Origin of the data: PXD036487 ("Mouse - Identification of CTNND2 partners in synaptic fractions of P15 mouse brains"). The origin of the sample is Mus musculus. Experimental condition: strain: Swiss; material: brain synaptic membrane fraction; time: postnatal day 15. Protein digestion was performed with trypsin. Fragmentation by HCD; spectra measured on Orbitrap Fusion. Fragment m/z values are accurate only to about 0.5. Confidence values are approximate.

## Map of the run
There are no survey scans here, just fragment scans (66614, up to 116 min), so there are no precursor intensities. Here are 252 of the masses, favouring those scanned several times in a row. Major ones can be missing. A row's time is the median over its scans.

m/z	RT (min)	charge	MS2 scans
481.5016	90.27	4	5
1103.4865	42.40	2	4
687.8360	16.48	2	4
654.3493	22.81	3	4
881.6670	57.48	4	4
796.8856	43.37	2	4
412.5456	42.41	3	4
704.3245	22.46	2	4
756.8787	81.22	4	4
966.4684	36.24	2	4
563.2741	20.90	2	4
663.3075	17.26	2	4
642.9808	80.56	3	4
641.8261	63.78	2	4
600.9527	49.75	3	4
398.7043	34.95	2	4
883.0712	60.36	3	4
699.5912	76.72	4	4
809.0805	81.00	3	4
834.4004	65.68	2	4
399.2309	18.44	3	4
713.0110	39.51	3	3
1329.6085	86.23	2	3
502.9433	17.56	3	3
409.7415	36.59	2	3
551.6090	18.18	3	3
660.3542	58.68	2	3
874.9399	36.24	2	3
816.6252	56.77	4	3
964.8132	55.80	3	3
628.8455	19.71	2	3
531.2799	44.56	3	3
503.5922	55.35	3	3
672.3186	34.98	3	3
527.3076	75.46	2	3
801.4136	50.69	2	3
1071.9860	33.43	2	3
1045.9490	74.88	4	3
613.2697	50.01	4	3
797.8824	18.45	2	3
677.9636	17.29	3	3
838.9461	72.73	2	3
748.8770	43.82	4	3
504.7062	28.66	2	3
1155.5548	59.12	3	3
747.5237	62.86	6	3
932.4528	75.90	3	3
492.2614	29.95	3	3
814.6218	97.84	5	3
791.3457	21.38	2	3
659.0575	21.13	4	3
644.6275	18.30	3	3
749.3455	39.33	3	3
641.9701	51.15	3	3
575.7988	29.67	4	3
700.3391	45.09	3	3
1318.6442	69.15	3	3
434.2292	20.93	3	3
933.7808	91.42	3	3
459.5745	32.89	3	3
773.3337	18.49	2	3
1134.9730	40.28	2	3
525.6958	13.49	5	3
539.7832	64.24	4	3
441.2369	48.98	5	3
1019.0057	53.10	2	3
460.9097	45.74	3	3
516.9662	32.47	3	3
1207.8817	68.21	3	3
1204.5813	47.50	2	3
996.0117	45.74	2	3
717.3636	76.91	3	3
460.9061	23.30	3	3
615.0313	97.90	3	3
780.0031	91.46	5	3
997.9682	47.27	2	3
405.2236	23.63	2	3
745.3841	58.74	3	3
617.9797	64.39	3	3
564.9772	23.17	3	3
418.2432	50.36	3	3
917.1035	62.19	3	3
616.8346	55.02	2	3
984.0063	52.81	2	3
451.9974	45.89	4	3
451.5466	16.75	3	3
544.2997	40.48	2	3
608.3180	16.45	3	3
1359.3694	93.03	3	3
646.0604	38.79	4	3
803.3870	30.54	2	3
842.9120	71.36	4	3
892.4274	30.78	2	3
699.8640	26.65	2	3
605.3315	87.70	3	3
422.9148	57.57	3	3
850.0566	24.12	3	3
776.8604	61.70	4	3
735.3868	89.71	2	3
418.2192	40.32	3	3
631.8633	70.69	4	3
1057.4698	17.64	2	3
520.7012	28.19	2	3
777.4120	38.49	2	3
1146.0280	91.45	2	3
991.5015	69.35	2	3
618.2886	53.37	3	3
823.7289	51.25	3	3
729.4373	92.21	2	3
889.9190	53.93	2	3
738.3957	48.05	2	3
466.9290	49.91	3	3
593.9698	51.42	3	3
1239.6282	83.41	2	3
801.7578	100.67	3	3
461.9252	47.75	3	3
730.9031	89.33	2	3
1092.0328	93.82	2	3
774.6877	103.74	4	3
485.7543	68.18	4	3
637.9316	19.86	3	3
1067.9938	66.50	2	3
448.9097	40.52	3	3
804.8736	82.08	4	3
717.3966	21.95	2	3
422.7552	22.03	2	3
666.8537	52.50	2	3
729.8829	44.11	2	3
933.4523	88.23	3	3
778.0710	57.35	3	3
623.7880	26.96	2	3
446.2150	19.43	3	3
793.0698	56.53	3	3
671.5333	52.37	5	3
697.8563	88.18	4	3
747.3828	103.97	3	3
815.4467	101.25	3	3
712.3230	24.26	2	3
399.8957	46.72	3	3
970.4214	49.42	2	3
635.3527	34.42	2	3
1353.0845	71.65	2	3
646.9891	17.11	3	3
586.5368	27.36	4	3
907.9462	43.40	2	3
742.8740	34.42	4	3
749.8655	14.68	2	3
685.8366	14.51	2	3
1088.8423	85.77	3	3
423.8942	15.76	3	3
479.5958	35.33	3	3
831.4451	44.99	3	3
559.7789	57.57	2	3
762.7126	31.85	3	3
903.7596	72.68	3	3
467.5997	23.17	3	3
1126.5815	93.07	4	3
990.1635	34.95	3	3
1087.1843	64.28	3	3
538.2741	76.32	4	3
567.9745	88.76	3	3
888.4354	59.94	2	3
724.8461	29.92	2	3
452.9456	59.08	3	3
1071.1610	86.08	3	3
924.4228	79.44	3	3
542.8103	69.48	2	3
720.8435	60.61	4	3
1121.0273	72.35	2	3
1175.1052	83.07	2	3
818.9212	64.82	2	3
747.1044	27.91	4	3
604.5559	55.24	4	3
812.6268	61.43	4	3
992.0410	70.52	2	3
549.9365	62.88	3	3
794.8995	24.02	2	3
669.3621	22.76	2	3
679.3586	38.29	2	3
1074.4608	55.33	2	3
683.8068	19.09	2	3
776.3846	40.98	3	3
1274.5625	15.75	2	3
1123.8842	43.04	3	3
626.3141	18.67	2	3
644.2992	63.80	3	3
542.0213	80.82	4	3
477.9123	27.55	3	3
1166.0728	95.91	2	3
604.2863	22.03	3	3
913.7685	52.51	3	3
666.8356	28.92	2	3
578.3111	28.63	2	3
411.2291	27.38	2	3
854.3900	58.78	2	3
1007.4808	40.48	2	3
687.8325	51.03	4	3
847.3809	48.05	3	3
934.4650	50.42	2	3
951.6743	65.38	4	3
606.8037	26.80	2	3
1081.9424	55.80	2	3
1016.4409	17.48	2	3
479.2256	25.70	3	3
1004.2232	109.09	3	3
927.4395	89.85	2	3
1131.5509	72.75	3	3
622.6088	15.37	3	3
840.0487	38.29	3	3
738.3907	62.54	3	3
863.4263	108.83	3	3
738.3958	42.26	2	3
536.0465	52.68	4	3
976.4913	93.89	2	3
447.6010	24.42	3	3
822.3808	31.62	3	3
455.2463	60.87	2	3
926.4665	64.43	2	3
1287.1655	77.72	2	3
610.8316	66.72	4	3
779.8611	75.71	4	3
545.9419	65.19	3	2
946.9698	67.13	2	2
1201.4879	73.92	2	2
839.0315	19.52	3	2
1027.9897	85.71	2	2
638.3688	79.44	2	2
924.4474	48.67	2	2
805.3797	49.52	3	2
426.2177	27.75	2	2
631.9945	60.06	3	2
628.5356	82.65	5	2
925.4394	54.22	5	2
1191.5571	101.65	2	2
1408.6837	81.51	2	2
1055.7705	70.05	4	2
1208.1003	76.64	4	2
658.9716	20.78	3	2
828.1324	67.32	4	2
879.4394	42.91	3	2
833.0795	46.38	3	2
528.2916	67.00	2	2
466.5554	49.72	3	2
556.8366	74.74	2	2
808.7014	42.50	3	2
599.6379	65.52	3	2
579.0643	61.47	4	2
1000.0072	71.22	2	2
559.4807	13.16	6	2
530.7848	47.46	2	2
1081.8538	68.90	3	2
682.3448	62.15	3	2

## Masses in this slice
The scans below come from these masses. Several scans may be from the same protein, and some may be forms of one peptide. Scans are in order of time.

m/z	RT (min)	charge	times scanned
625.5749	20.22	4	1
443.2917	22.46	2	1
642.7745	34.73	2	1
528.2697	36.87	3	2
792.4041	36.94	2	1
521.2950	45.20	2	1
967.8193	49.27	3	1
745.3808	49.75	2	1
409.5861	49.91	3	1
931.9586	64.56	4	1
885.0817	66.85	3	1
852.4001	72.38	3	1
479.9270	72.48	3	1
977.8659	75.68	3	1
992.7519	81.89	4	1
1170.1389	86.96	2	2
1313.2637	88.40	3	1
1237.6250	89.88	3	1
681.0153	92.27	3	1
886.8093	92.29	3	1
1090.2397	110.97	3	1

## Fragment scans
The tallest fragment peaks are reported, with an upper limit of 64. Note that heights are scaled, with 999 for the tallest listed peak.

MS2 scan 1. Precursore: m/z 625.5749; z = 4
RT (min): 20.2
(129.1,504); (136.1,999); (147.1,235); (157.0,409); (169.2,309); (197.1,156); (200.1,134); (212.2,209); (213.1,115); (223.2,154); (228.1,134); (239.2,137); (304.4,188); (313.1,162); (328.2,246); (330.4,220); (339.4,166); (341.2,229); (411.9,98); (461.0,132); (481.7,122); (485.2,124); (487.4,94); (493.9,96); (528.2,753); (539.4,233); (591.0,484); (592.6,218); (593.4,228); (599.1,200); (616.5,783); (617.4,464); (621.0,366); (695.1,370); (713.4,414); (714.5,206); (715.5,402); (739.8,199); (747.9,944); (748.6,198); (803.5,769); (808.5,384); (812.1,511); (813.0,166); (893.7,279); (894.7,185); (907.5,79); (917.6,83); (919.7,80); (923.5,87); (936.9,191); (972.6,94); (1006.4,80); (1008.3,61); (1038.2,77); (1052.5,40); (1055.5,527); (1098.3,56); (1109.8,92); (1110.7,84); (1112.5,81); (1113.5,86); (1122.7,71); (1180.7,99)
Call: KAQPNSSYQSNIAHLNNENLKK as its M+1 isotope 98%
From: Cyclin-dependent kinase 5 activator 1 (Cdk5r1, P61809)
Labelled peaks:
147.1	y1
972.6	y8
1109.8	y9
1180.7	y10
591.0	y10 2+
747.9	y13 2+
812.1	y14 2+
893.7	y15 2+
936.9	y16 2+
200.1	b2
328.2	b3
539.4	b5
713.4	b7
695.1	b13 2+
1112.5	b20 2+
129.1	y1-H2O
621.0	precursor-H2O 4+
136.1	imm(Y)
714.5	b7 13C

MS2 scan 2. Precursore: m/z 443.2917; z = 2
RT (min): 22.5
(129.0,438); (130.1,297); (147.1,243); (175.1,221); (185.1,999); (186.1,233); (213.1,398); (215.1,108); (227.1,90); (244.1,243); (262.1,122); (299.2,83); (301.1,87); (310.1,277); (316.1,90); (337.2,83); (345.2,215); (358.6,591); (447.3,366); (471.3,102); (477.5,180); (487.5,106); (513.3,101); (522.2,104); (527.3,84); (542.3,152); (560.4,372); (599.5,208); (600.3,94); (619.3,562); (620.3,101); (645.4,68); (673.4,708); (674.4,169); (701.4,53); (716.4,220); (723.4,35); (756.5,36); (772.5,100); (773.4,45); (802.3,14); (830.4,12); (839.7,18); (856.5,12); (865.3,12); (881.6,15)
Call: LVLLGKDK 99%
From: Leucine-rich repeat-containing protein 7 (Lrrc7, Q80TE7)
Labelled peaks:
147.1	y1
262.1	y2
447.3	y4
560.4	y5
673.4	y6
337.2	y6 2+
772.5	y7
213.1	b2
129.0	y1-H2O
244.1	y2-H2O
542.3	y5-H2O
185.1	a2
674.4	y6 13C
773.4	y7 13C

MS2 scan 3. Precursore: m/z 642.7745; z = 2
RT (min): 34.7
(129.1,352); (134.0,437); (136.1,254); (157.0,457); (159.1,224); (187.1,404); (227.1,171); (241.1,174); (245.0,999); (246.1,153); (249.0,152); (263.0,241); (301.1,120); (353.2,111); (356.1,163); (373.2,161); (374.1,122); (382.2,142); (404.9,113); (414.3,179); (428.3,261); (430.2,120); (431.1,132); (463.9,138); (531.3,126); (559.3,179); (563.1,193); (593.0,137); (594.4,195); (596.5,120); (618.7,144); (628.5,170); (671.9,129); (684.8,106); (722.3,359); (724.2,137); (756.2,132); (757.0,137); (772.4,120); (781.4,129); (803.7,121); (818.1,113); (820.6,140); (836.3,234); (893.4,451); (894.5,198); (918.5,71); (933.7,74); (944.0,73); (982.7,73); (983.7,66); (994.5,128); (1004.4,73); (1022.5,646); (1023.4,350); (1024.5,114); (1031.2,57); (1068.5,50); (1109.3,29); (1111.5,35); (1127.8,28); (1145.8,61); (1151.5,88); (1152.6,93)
Call: KLADMYGGGEED 99%
From: Cadherin-4 (Cdh4, P39038)
Labelled peaks:
134.0	y1
263.0	y2
563.1	y6
428.3	b4
559.3	b5
722.3	b6
836.3	b8
893.4	b9
1022.5	b10
1151.5	b11
431.1	y4-H2O
1004.4	b10-H2O
531.3	a5
994.5	a10
136.1	imm(Y)
894.5	b9 13C
1023.4	b10 13C

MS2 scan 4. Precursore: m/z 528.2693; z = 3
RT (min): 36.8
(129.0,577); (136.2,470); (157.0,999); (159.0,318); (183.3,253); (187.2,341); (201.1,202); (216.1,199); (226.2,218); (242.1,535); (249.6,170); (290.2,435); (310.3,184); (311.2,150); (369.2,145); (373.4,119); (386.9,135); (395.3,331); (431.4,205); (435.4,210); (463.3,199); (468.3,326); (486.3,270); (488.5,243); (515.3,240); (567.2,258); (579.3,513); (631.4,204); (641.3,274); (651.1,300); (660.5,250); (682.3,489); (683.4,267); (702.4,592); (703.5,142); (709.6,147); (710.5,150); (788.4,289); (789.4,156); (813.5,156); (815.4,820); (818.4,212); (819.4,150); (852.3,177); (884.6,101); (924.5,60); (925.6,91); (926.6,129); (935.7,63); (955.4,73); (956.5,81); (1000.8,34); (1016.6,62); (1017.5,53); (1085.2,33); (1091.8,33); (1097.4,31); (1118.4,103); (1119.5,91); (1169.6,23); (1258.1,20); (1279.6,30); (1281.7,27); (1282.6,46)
Call: KSQSIDEIDVGTYK 99%
From: Leucine-rich repeat-containing protein 7 (Lrrc7, Q80TE7)
Labelled peaks:
310.3	y2
468.3	y4
567.2	y5
682.3	y6
924.5	y8
431.4	b4
788.4	b7
1016.6	b9
129.0	y1-H2O
641.3	b6-H2O
1097.4	b10-H2O
631.4	a6
216.1	b2 or b4 2+
136.2	imm(Y)
683.4	y6 13C
789.4	b7 13C

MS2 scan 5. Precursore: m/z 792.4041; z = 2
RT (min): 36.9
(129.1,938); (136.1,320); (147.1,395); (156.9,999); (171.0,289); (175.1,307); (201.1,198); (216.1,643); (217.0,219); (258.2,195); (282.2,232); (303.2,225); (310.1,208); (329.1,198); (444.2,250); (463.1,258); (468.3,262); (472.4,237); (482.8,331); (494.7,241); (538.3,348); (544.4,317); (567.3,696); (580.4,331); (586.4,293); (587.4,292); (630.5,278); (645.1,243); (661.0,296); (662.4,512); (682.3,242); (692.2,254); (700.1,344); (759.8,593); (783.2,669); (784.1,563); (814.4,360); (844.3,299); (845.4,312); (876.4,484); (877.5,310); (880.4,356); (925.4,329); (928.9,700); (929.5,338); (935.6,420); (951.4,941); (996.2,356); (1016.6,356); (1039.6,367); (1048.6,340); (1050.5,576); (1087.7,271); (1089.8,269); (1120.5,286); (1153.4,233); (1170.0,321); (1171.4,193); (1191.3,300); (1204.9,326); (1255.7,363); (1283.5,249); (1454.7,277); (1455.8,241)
Call: KSQSIDEIDVGTYK as its M+1 isotope 99%
From: Leucine-rich repeat-containing protein 7 (Lrrc7, Q80TE7)
Labelled peaks:
147.1	y1
310.1	y2
468.3	y4
567.3	y5
682.3	y6
1039.6	y9
1454.7	y13
216.1	b2
544.4	b5
1016.6	b9
129.1	y1-H2O
783.2	precursor-H2O 2+
136.1	imm(Y)
1455.8	y13 13C

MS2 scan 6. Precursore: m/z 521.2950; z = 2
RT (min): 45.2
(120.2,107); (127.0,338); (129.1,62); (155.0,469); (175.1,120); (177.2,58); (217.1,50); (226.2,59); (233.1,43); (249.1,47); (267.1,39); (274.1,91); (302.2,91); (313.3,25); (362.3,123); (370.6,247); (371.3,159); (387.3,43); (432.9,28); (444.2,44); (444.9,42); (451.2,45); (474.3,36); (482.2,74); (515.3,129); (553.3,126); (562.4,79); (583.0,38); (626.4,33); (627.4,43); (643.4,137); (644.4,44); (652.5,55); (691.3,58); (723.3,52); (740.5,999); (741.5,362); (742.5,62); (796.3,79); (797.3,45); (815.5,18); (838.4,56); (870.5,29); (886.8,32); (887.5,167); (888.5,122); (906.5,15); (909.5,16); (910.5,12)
Call: GPFPQQLVR 99%
From: Cadherin-4 (Cdh4, P39038)
Labelled peaks:
175.1	y1
387.3	y3
515.3	y4
643.4	y5
740.5	y6
370.6	y6 2+
887.5	y7
444.2	y7 2+
155.0	b2
302.2	b3
870.5	y7-NH3
127.0	a2
627.4	a6
274.1	a3 or y2
120.2	imm(F)
644.4	y5 13C
741.5	y6 13C
888.5	y7 13C

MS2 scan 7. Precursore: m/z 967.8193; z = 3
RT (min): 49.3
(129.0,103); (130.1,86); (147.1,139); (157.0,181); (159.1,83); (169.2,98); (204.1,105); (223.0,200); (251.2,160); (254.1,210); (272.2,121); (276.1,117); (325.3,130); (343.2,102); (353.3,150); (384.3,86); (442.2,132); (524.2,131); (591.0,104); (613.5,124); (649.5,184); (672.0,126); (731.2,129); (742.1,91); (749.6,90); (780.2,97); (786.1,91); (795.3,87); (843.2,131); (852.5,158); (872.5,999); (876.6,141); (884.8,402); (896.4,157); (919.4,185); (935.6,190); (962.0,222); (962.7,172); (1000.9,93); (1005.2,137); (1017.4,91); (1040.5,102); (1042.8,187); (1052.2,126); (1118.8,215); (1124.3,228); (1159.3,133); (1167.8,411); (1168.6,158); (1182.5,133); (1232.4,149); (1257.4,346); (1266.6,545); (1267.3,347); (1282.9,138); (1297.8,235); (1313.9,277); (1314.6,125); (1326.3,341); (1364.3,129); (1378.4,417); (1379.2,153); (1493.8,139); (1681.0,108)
Call: SYSTESYGASQTRPVSARPTMAALLEK 90%
From: Leucine-rich repeat-containing protein 7 (Lrrc7, Q80TE7)
Labelled peaks:
147.1	y1
276.1	y2
876.6	y8
1042.8	y20 2+
1124.3	y21 2+
1167.8	y22 2+
1232.4	y23 2+
1282.9	y24 2+
1326.3	y25 2+
884.8	y25 3+
251.2	b2
1257.4	b24 2+
1313.9	b25 2+
1378.4	b26 2+
919.4	b26 3+
129.0	y1-H2O
223.0	a2
962.0	precursor-H2O 3+

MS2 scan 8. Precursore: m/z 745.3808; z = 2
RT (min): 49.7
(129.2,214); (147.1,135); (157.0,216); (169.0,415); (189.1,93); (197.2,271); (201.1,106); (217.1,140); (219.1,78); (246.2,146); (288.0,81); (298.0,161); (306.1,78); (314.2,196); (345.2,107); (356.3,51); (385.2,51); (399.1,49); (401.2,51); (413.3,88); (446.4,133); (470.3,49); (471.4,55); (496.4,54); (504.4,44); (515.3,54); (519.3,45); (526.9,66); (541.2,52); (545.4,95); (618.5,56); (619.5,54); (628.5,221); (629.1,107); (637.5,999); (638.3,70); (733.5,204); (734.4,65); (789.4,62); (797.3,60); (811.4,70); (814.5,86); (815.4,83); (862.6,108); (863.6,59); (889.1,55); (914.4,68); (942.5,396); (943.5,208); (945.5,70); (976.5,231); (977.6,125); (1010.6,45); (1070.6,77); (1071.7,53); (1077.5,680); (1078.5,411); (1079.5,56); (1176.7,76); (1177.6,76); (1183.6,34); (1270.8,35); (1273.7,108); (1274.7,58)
Call: TDPVTNEGMVTVVK 99%
From: Cadherin-4 (Cdh4, P39038)
Labelled peaks:
147.1	y1
246.2	y2
345.2	y3
446.4	y4
545.4	y5
733.5	y7
862.6	y8
976.5	y9
1077.5	y10
1176.7	y11
1273.7	y12
637.5	y12 2+
217.1	b2
314.2	b3
413.3	b4
814.5	b8
945.5	b9
129.2	y1-H2O
797.3	b8-NH3
189.1	a2
385.2	a4
628.5	b6 or y12-H2O 2+
734.4	y7 13C
863.6	y8 13C
977.6	y9 13C
1078.5	y10 13C
1274.7	y12 13C

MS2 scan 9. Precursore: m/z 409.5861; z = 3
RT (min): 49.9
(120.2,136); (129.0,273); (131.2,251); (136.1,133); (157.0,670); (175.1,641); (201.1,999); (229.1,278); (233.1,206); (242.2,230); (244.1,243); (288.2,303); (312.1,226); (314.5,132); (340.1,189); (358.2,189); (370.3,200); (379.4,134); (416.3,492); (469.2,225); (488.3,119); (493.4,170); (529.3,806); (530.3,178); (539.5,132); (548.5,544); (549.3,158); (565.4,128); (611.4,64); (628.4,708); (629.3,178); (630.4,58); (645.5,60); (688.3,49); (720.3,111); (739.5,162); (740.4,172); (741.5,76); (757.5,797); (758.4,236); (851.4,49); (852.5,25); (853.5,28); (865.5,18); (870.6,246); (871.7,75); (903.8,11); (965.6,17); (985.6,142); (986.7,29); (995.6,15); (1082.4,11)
Call: IQDIEVLKIR 99%
From: Leucine-rich glioma-inactivated protein 1 (Lgi1, Q9JIA1)
Labelled peaks:
175.1	y1
288.2	y2
416.3	y3
529.3	y4
628.4	y5
757.5	y6
379.4	y6 2+
870.6	y7
985.6	y8
493.4	y8 2+
242.2	b2
611.4	y5-NH3
739.5	y6-H2O
740.4	y6-NH3
370.3	y6-H2O 2+
853.5	y7-NH3
548.5	y9-H2O 2+
340.1	b3-NH3
530.3	y4 13C
629.3	y5 13C
741.5	y6-NH3 13C
758.4	y6 13C
871.7	y7 13C
986.7	y8 13C

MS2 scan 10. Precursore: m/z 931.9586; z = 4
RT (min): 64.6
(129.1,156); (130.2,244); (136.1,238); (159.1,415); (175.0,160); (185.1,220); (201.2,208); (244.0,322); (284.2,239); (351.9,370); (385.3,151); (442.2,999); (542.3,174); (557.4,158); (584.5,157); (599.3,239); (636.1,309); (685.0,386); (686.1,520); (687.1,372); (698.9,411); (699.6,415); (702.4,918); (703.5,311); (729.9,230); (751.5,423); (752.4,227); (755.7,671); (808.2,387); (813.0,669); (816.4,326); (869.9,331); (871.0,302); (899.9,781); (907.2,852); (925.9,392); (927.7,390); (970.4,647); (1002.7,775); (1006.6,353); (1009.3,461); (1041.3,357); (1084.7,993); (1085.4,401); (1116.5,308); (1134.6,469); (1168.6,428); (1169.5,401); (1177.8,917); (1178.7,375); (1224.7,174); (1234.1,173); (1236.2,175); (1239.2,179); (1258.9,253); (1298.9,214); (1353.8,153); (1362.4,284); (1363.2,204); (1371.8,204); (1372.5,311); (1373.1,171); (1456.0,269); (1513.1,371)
Call: RLDRTPSQQSNILDNGQEDVSPSGQWNPYPLGR 99%
From: Leucine-rich repeat-containing protein 7 (Lrrc7, Q80TE7)
Labelled peaks:
175.0	y1
442.2	y4
702.4	y6
351.9	y6 2+
816.4	y7
1002.7	y8
1371.8	y12
729.9	y13 2+
385.3	b3
542.3	b9 2+
698.9	b12 2+
755.7	b13 2+
813.0	b14 2+
869.9	b15 2+
599.3	b16 3+
685.0	b18 3+
1084.7	b19 2+
1177.8	b21 2+
1362.4	b25 2+
129.1	a1
927.7	precursor-H2O 4+
136.1	imm(Y)
159.1	imm(W)
703.5	y6 13C

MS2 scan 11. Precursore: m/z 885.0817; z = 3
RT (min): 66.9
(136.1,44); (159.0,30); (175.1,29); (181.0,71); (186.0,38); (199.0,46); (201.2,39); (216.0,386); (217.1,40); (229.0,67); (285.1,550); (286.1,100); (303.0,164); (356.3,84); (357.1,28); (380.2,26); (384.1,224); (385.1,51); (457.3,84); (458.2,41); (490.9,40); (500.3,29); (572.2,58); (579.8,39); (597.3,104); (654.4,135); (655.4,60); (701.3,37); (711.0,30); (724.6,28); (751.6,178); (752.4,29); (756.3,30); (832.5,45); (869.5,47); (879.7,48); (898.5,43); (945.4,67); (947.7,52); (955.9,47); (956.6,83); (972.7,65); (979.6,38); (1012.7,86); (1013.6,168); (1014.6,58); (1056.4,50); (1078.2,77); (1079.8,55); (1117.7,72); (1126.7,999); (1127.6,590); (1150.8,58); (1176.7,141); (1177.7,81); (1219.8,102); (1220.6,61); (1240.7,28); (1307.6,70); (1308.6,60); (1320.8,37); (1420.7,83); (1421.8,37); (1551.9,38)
Call: SQSVPMLDDEMLMYGSSKGPPQQK 99%
From: Leucine-rich repeat-containing protein 7 (Lrrc7, Q80TE7)
Labelled peaks:
500.3	y4
597.3	y5
654.4	y6
869.5	y8
956.6	y9
1013.6	y10
1176.7	y11
1307.6	y12
1420.7	y13
711.0	y13 2+
1551.9	y14
898.5	y16 2+
955.9	y17 2+
1012.7	y18 2+
1078.2	y19 2+
1126.7	y20 2+
751.6	y20 3+
1219.8	y22 2+
216.0	b2
303.0	b3
199.0	b2-NH3
285.1	b3-H2O
384.1	b4-H2O
945.4	a9
136.1	imm(Y)
385.1	b4-H2O 13C
655.4	y6 13C
1014.6	y10 13C
1177.7	y11 13C
1308.6	y12 13C
1421.8	y13 13C

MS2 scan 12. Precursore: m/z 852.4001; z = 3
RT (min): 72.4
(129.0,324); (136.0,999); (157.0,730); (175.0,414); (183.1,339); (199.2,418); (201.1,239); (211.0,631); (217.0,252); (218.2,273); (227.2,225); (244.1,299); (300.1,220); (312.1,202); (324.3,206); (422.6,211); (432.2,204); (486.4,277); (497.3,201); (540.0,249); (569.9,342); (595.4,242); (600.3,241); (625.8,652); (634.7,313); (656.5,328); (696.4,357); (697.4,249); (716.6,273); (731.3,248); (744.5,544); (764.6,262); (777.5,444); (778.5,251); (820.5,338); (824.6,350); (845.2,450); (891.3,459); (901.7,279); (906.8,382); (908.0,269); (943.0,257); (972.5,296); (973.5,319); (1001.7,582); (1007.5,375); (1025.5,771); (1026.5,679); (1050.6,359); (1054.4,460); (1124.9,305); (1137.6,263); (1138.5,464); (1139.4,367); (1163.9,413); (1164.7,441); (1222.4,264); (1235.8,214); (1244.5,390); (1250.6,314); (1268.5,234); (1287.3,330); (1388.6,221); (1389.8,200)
Call: YAADHFSVYITYVSNQTYQER 99%
From: Ephexin-1 (Ngef, Q8CHT1)
Labelled peaks:
175.0	y1
432.2	y3
595.4	y4
696.4	y5
824.6	y6
1025.5	y8
1388.6	y11
891.3	b8
1054.4	b9
1268.5	b11
634.7	b11 2+
716.6	b12 2+
157.0	y1-H2O
217.0	b2-H2O or y3 2+
136.0	imm(Y)
1389.8	y11 13C

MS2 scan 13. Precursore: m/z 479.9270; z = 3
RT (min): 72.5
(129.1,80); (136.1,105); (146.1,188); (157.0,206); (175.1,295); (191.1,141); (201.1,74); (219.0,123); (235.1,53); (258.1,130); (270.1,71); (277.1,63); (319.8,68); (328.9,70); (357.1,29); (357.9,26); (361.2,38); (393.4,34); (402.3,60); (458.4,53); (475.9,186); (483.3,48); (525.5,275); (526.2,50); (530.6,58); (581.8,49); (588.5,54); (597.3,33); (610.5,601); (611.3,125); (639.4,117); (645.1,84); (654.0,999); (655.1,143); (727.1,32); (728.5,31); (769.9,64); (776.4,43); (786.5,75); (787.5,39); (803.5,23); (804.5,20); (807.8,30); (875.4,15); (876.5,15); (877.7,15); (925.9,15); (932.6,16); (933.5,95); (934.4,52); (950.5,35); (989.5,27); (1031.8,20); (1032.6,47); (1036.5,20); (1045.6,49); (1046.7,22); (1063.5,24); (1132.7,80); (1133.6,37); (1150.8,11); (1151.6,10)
Call: MSGLVFFPRLDR 99%
From: Nuclease EXOG, mitochondrial (Exog, Q8C163)
Labelled peaks:
175.1	y1
146.1	y2 2+
328.9	y5 2+
803.5	y6
402.3	y6 2+
950.5	y7
475.9	y7 2+
525.5	y8 2+
581.8	y9 2+
610.5	y10 2+
654.0	y11 2+
219.0	b2
157.0	y1-H2O
639.4	y5-NH3
786.5	y6-NH3
933.5	y7-NH3
1032.6	y8-NH3
645.1	y11-H2O 2+
201.1	b2-H2O
258.1	b3-H2O
191.1	a2
361.2	a4
787.5	y6-NH3 13C
934.4	y7-NH3 13C

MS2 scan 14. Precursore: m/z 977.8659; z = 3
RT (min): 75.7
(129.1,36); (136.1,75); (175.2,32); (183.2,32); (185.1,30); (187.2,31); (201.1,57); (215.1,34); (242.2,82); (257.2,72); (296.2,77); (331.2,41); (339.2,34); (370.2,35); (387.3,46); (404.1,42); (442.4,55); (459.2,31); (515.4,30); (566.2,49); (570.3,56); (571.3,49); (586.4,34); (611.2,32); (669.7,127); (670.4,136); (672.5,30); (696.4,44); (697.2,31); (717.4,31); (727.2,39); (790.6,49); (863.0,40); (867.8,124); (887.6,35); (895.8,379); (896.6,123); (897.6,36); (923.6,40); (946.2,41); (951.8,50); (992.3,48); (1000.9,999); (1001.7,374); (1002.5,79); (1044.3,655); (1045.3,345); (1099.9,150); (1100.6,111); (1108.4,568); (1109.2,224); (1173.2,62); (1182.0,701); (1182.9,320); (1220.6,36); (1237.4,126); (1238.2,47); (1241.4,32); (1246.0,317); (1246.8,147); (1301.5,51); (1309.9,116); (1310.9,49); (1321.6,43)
Call: VTIQQFQSPLPIQIPSSQATRGPQPGR 99%
From: Leucine-rich repeat-containing protein 7 (Lrrc7, Q80TE7)
Labelled peaks:
175.2	y1
611.2	y6
669.7	y13 2+
790.6	y15 2+
895.8	y17 2+
1000.9	y19 2+
1044.3	y20 2+
1108.4	y21 2+
1182.0	y22 2+
1246.0	y23 2+
1309.9	y24 2+
201.1	b2
442.4	b4
570.3	b5
717.4	b6
215.1	y2-NH3
183.2	b2-H2O
296.2	b3-H2O
867.8	y24-H2O 3+ or y24-NH3 3+

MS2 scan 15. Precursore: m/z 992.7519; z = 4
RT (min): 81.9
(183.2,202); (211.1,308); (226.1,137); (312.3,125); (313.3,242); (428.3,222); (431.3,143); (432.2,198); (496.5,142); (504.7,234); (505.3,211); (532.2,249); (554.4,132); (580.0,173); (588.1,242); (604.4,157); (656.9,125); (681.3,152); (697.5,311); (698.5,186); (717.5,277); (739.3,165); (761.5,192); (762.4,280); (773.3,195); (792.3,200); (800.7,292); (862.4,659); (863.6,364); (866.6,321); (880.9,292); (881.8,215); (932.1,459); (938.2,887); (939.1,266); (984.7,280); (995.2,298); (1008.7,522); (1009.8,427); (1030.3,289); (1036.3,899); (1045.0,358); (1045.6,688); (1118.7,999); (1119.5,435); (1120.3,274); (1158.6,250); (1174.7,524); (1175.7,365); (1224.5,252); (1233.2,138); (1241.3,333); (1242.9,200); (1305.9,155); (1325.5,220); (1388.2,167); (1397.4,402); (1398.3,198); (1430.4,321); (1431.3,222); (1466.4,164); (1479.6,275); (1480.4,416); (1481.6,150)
Call: YRIVTQTPQSPSQNMFTINSETGDIVTVAAGLDREK as its M+1 isotope 90%
From: Cadherin-4 (Cdh4, P39038)
Labelled peaks:
432.2	y3
717.5	y6
1158.6	y11
580.0	y11 2+
880.9	y17 2+
938.2	y18 2+
1045.0	y20 2+
697.5	y20 3+
1118.7	y21 2+
1241.3	y23 2+
1397.4	y26 2+
932.1	y26 3+
532.2	b4
761.5	b6
862.4	b7
1174.7	b10
588.1	b10 2+
866.6	b15 2+
1388.2	y26-H2O 2+
1036.3	y29 3+ or y20-H2O 2+
863.6	b7 13C
1175.7	b10 13C

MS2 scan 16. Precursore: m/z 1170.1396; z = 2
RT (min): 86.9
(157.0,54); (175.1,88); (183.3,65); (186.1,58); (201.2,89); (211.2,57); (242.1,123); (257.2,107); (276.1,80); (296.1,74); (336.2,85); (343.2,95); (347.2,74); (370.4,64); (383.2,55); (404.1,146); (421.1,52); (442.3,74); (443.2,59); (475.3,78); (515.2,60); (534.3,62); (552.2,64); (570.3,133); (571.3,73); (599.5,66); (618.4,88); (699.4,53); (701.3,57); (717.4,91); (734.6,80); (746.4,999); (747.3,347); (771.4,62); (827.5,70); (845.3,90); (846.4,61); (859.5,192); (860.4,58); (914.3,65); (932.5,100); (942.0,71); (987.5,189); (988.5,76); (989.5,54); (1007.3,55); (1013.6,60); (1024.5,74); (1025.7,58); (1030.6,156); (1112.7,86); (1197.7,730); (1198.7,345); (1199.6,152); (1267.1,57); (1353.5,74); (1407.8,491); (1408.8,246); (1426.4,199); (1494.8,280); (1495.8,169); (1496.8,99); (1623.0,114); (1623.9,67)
Relative to scan 14, the neutral mass is about 592.31 Da lighter. Recurring here: that scan's b2, b4, b5, b6 and y1. Moved by the same mass, divided by the ion's charge: scan 14's y17 2+ to 599.5 (y11 2+ here), y24 2+ to 1013.6 (y18 2+ here).
Call: VTIQQFQSPLPIQIPSSQATR 99%
From: Leucine-rich repeat-containing protein 7 (Lrrc7, Q80TE7)
Labelled peaks:
175.1	y1
276.1	y2
347.2	y3
475.3	y4
746.4	y7
859.5	y8
987.5	y9
1197.7	y11
599.5	y11 2+
1407.8	y13
1494.8	y14
1623.0	y15
1013.6	y18 2+
201.2	b2
442.3	b4
570.3	b5
717.4	b6
845.3	b7
932.5	b8
157.0	y1-H2O
183.3	b2-H2O
296.1	b3-H2O
552.2	b5-H2O
699.4	b6-H2O
827.5	b7-H2O
914.3	b8-H2O
747.3	y7 13C
846.4	b7 13C
860.4	y8 13C
988.5	y9 13C
1198.7	y11 13C
1408.8	y13 13C
1495.8	y14 13C
1623.9	y15 13C

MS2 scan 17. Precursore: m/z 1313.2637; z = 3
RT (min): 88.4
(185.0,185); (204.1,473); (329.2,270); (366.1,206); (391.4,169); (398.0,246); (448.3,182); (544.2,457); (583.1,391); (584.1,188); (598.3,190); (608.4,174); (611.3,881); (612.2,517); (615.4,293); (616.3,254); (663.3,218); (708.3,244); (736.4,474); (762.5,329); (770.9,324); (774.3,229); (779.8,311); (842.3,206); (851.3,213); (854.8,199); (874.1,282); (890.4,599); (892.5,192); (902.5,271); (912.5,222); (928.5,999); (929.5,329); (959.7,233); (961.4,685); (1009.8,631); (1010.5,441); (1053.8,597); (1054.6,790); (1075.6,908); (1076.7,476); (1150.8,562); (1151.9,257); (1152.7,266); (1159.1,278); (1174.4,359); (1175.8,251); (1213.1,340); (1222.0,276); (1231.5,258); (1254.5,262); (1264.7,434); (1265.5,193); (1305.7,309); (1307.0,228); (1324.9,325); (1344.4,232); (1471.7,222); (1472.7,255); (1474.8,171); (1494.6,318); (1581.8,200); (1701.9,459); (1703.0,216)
Call: AYRGYPPMEQMFSFSQPSVNEDAMVNAQFASQGPR 99%
From: Leucine-rich repeat-containing protein 7 (Lrrc7, Q80TE7)
Labelled peaks:
329.2	y3
544.2	y5
615.4	y6
762.5	y7
890.4	y8
961.4	y9
1075.6	y10
1174.4	y11
1305.7	y12
391.4	b3
448.3	b4
611.3	b5
708.3	b6
1471.7	b12
736.4	b12 2+
779.8	b13 2+
598.3	y6-NH3
1009.8	y19 2+ or b17 2+
1076.7	y10 13C
1472.7	b12 13C

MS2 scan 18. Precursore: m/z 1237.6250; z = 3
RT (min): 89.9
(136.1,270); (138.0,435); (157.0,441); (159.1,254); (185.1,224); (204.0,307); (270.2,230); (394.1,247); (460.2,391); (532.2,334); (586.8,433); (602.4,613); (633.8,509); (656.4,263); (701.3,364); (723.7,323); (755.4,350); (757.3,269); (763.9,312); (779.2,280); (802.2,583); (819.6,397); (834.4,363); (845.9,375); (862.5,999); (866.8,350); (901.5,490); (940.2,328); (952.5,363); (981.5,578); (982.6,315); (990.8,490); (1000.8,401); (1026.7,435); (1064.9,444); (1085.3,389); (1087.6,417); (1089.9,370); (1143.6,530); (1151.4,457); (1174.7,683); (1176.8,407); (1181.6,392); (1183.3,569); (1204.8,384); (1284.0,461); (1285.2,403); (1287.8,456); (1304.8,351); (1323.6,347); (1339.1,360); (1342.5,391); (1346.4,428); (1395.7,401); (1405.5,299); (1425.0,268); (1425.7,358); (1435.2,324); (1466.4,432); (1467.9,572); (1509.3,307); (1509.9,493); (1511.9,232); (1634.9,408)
Call: YRIVTQTPQSPSQNMFTINSETGDIVTVAAGLDR as its M+1 isotope 80%
From: Cadherin-4 (Cdh4, P39038), if the peptide is right
Labelled peaks:
460.2	y4
602.4	y6
701.3	y7
901.5	y9
1287.8	y13
1176.8	y22 2+
1425.0	y27 2+
1183.3	y33 3+
532.2	b4
862.5	b7
1087.6	b9
1174.7	b10
866.8	b15 2+
940.2	b16 2+
990.8	b17 2+
1405.5	b25 2+
136.1	imm(Y)

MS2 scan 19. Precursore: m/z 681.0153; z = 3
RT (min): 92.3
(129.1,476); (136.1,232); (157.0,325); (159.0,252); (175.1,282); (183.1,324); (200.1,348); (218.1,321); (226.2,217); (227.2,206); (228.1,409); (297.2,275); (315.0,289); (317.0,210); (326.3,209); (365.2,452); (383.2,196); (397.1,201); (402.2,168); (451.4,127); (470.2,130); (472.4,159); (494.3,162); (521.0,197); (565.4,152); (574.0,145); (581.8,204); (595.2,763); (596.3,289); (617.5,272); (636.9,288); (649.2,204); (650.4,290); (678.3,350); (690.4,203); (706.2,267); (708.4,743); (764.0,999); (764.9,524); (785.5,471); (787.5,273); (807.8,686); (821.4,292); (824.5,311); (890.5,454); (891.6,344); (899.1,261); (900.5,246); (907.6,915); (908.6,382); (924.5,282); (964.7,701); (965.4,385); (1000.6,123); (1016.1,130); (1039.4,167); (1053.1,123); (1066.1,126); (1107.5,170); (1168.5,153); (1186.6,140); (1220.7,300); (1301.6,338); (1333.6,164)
Call: INSLSPKDFDCIITEFAK 99%
From: Leucine-rich glioma-inactivated protein 1 (Lgi1, Q9JIA1)
Labelled peaks:
218.1	y2
365.2	y3
183.1	y3 2+
494.3	y4
595.2	y5
708.4	y6
821.4	y7
924.5	y8
1039.4	y9
1186.6	y10
1301.6	y11
764.0	y13 2+
807.8	y14 2+
907.6	y16 2+
964.7	y17 2+
228.1	b2
315.0	b3
1220.7	b11
1333.6	b12
129.1	y1-H2O
690.4	y6-H2O
1168.5	y10-H2O
297.2	b3-H2O
200.1	a2 or y2-H2O
596.3	y5 13C

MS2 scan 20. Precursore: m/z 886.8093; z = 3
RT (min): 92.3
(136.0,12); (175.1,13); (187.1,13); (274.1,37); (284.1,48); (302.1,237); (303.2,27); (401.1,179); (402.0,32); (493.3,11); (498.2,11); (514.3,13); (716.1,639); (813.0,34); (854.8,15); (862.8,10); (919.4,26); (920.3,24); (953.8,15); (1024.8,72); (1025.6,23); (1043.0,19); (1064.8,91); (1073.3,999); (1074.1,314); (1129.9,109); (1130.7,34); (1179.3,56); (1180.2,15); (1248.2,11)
Call: DWVIPPINVPENSRGPFPQQLVR 90%
From: Cadherin-4 (Cdh4, P39038)
Labelled peaks:
175.1	y1
813.0	y14 2+
919.4	y16 2+
1024.8	y18 2+
1073.3	y19 2+
716.1	y19 3+
1129.9	y20 2+
1179.3	y21 2+
302.1	b2
401.1	b3
514.3	b4
1064.8	y19-NH3 2+
284.1	b2-H2O
402.0	b3 13C

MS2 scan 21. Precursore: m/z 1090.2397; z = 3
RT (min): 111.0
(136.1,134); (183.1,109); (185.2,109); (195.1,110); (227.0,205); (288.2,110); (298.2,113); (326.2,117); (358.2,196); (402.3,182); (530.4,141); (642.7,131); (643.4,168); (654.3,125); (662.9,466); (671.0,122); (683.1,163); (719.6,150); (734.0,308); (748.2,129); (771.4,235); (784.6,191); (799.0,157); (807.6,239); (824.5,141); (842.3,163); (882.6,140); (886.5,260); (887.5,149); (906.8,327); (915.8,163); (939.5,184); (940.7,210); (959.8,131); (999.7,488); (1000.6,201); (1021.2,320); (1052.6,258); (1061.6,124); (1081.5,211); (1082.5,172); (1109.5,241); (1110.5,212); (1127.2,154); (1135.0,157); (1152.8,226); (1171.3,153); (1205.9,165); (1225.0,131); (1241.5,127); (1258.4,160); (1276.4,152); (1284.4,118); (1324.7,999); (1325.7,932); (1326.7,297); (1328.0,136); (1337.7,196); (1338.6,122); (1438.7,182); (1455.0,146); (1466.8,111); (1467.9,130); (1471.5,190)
Call: LAQLERLDLGNNEFSELPEVLDQIQNLR as its M+2 isotope 98%
From: Leucine-rich repeat-containing protein 7 (Lrrc7, Q80TE7)
Labelled peaks:
288.2	y2
402.3	y3
530.4	y4
643.4	y5
771.4	y6
886.5	y7
999.7	y8
1324.7	y11
662.9	y11 2+
719.6	y12 2+
185.2	b2
824.5	b7
939.5	b8
1052.6	b9
1337.7	b12
1466.8	b13
734.0	b13 2+
807.6	b14 2+
906.8	b16-H2O 2+ or b16-NH3 2+
887.5	y7 13C
1000.6	y8 13C
1325.7	y11 13C
1338.6	b12 13C

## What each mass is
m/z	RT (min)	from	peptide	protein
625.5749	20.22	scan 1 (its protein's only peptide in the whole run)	KAQPNSSYQSNIAHLNNENLKK as its M+1 isotope	Cdk5r1 (rests on one peptide)
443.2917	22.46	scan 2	LVLLGKDK	Lrrc7
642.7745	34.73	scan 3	KLADMYGGGEED	Cdh4
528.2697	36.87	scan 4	KSQSIDEIDVGTYK	Lrrc7
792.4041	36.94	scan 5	KSQSIDEIDVGTYK as its M+1 isotope	Lrrc7
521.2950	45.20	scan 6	GPFPQQLVR	Cdh4
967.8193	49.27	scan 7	SYSTESYGASQTRPVSARPTMAALLEK	Lrrc7
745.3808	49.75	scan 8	TDPVTNEGMVTVVK	Cdh4
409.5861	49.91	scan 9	IQDIEVLKIR	Lgi1
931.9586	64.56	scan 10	RLDRTPSQQSNILDNGQEDVSPSGQWNPYPLGR	Lrrc7
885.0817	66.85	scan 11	SQSVPMLDDEMLMYGSSKGPPQQK	Lrrc7
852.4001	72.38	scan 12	YAADHFSVYITYVSNQTYQER	Ngef
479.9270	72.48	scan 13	MSGLVFFPRLDR	Exog
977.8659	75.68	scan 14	VTIQQFQSPLPIQIPSSQATRGPQPGR	Lrrc7
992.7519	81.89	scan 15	YRIVTQTPQSPSQNMFTINSETGDIVTVAAGLDREK as its M+1 isotope	Cdh4
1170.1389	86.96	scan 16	VTIQQFQSPLPIQIPSSQATR	Lrrc7
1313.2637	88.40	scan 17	AYRGYPPMEQMFSFSQPSVNEDAMVNAQFASQGPR	Lrrc7
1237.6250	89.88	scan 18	YRIVTQTPQSPSQNMFTINSETGDIVTVAAGLDR as its M+1 isotope (uncertain)	Cdh4, if the peptide is right
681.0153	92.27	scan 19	INSLSPKDFDCIITEFAK	Lgi1
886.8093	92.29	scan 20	DWVIPPINVPENSRGPFPQQLVR	Cdh4
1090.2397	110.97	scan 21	LAQLERLDLGNNEFSELPEVLDQIQNLR as its M+2 isotope	Lrrc7

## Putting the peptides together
- Scans 2, 4, 5, 7, 10, 11, 14, 16, 17 and 21: 9 peptides of Leucine-rich repeat-containing protein 7 (Lrrc7, Q80TE7). These scans cover residues 183-210, 656-663, 946-959, 997-1020, 1075-1109, 1204-1230, 1282-1314 and 1356-1382 of its 1490 residues.
- Scans 3, 6, 8, 15 and 20: 5 peptides of Cadherin-4 (Cdh4, P39038). These scans cover residues 167-189, 313-348, 442-455 and 902-913 of its 913 residues. Scan 18 may belong here too.
- Scans 9 and 19: 2 peptides of Leucine-rich glioma-inactivated protein 1 (Lgi1, Q9JIA1). These scans cover residues 211-228 and 321-330 of its 557 residues.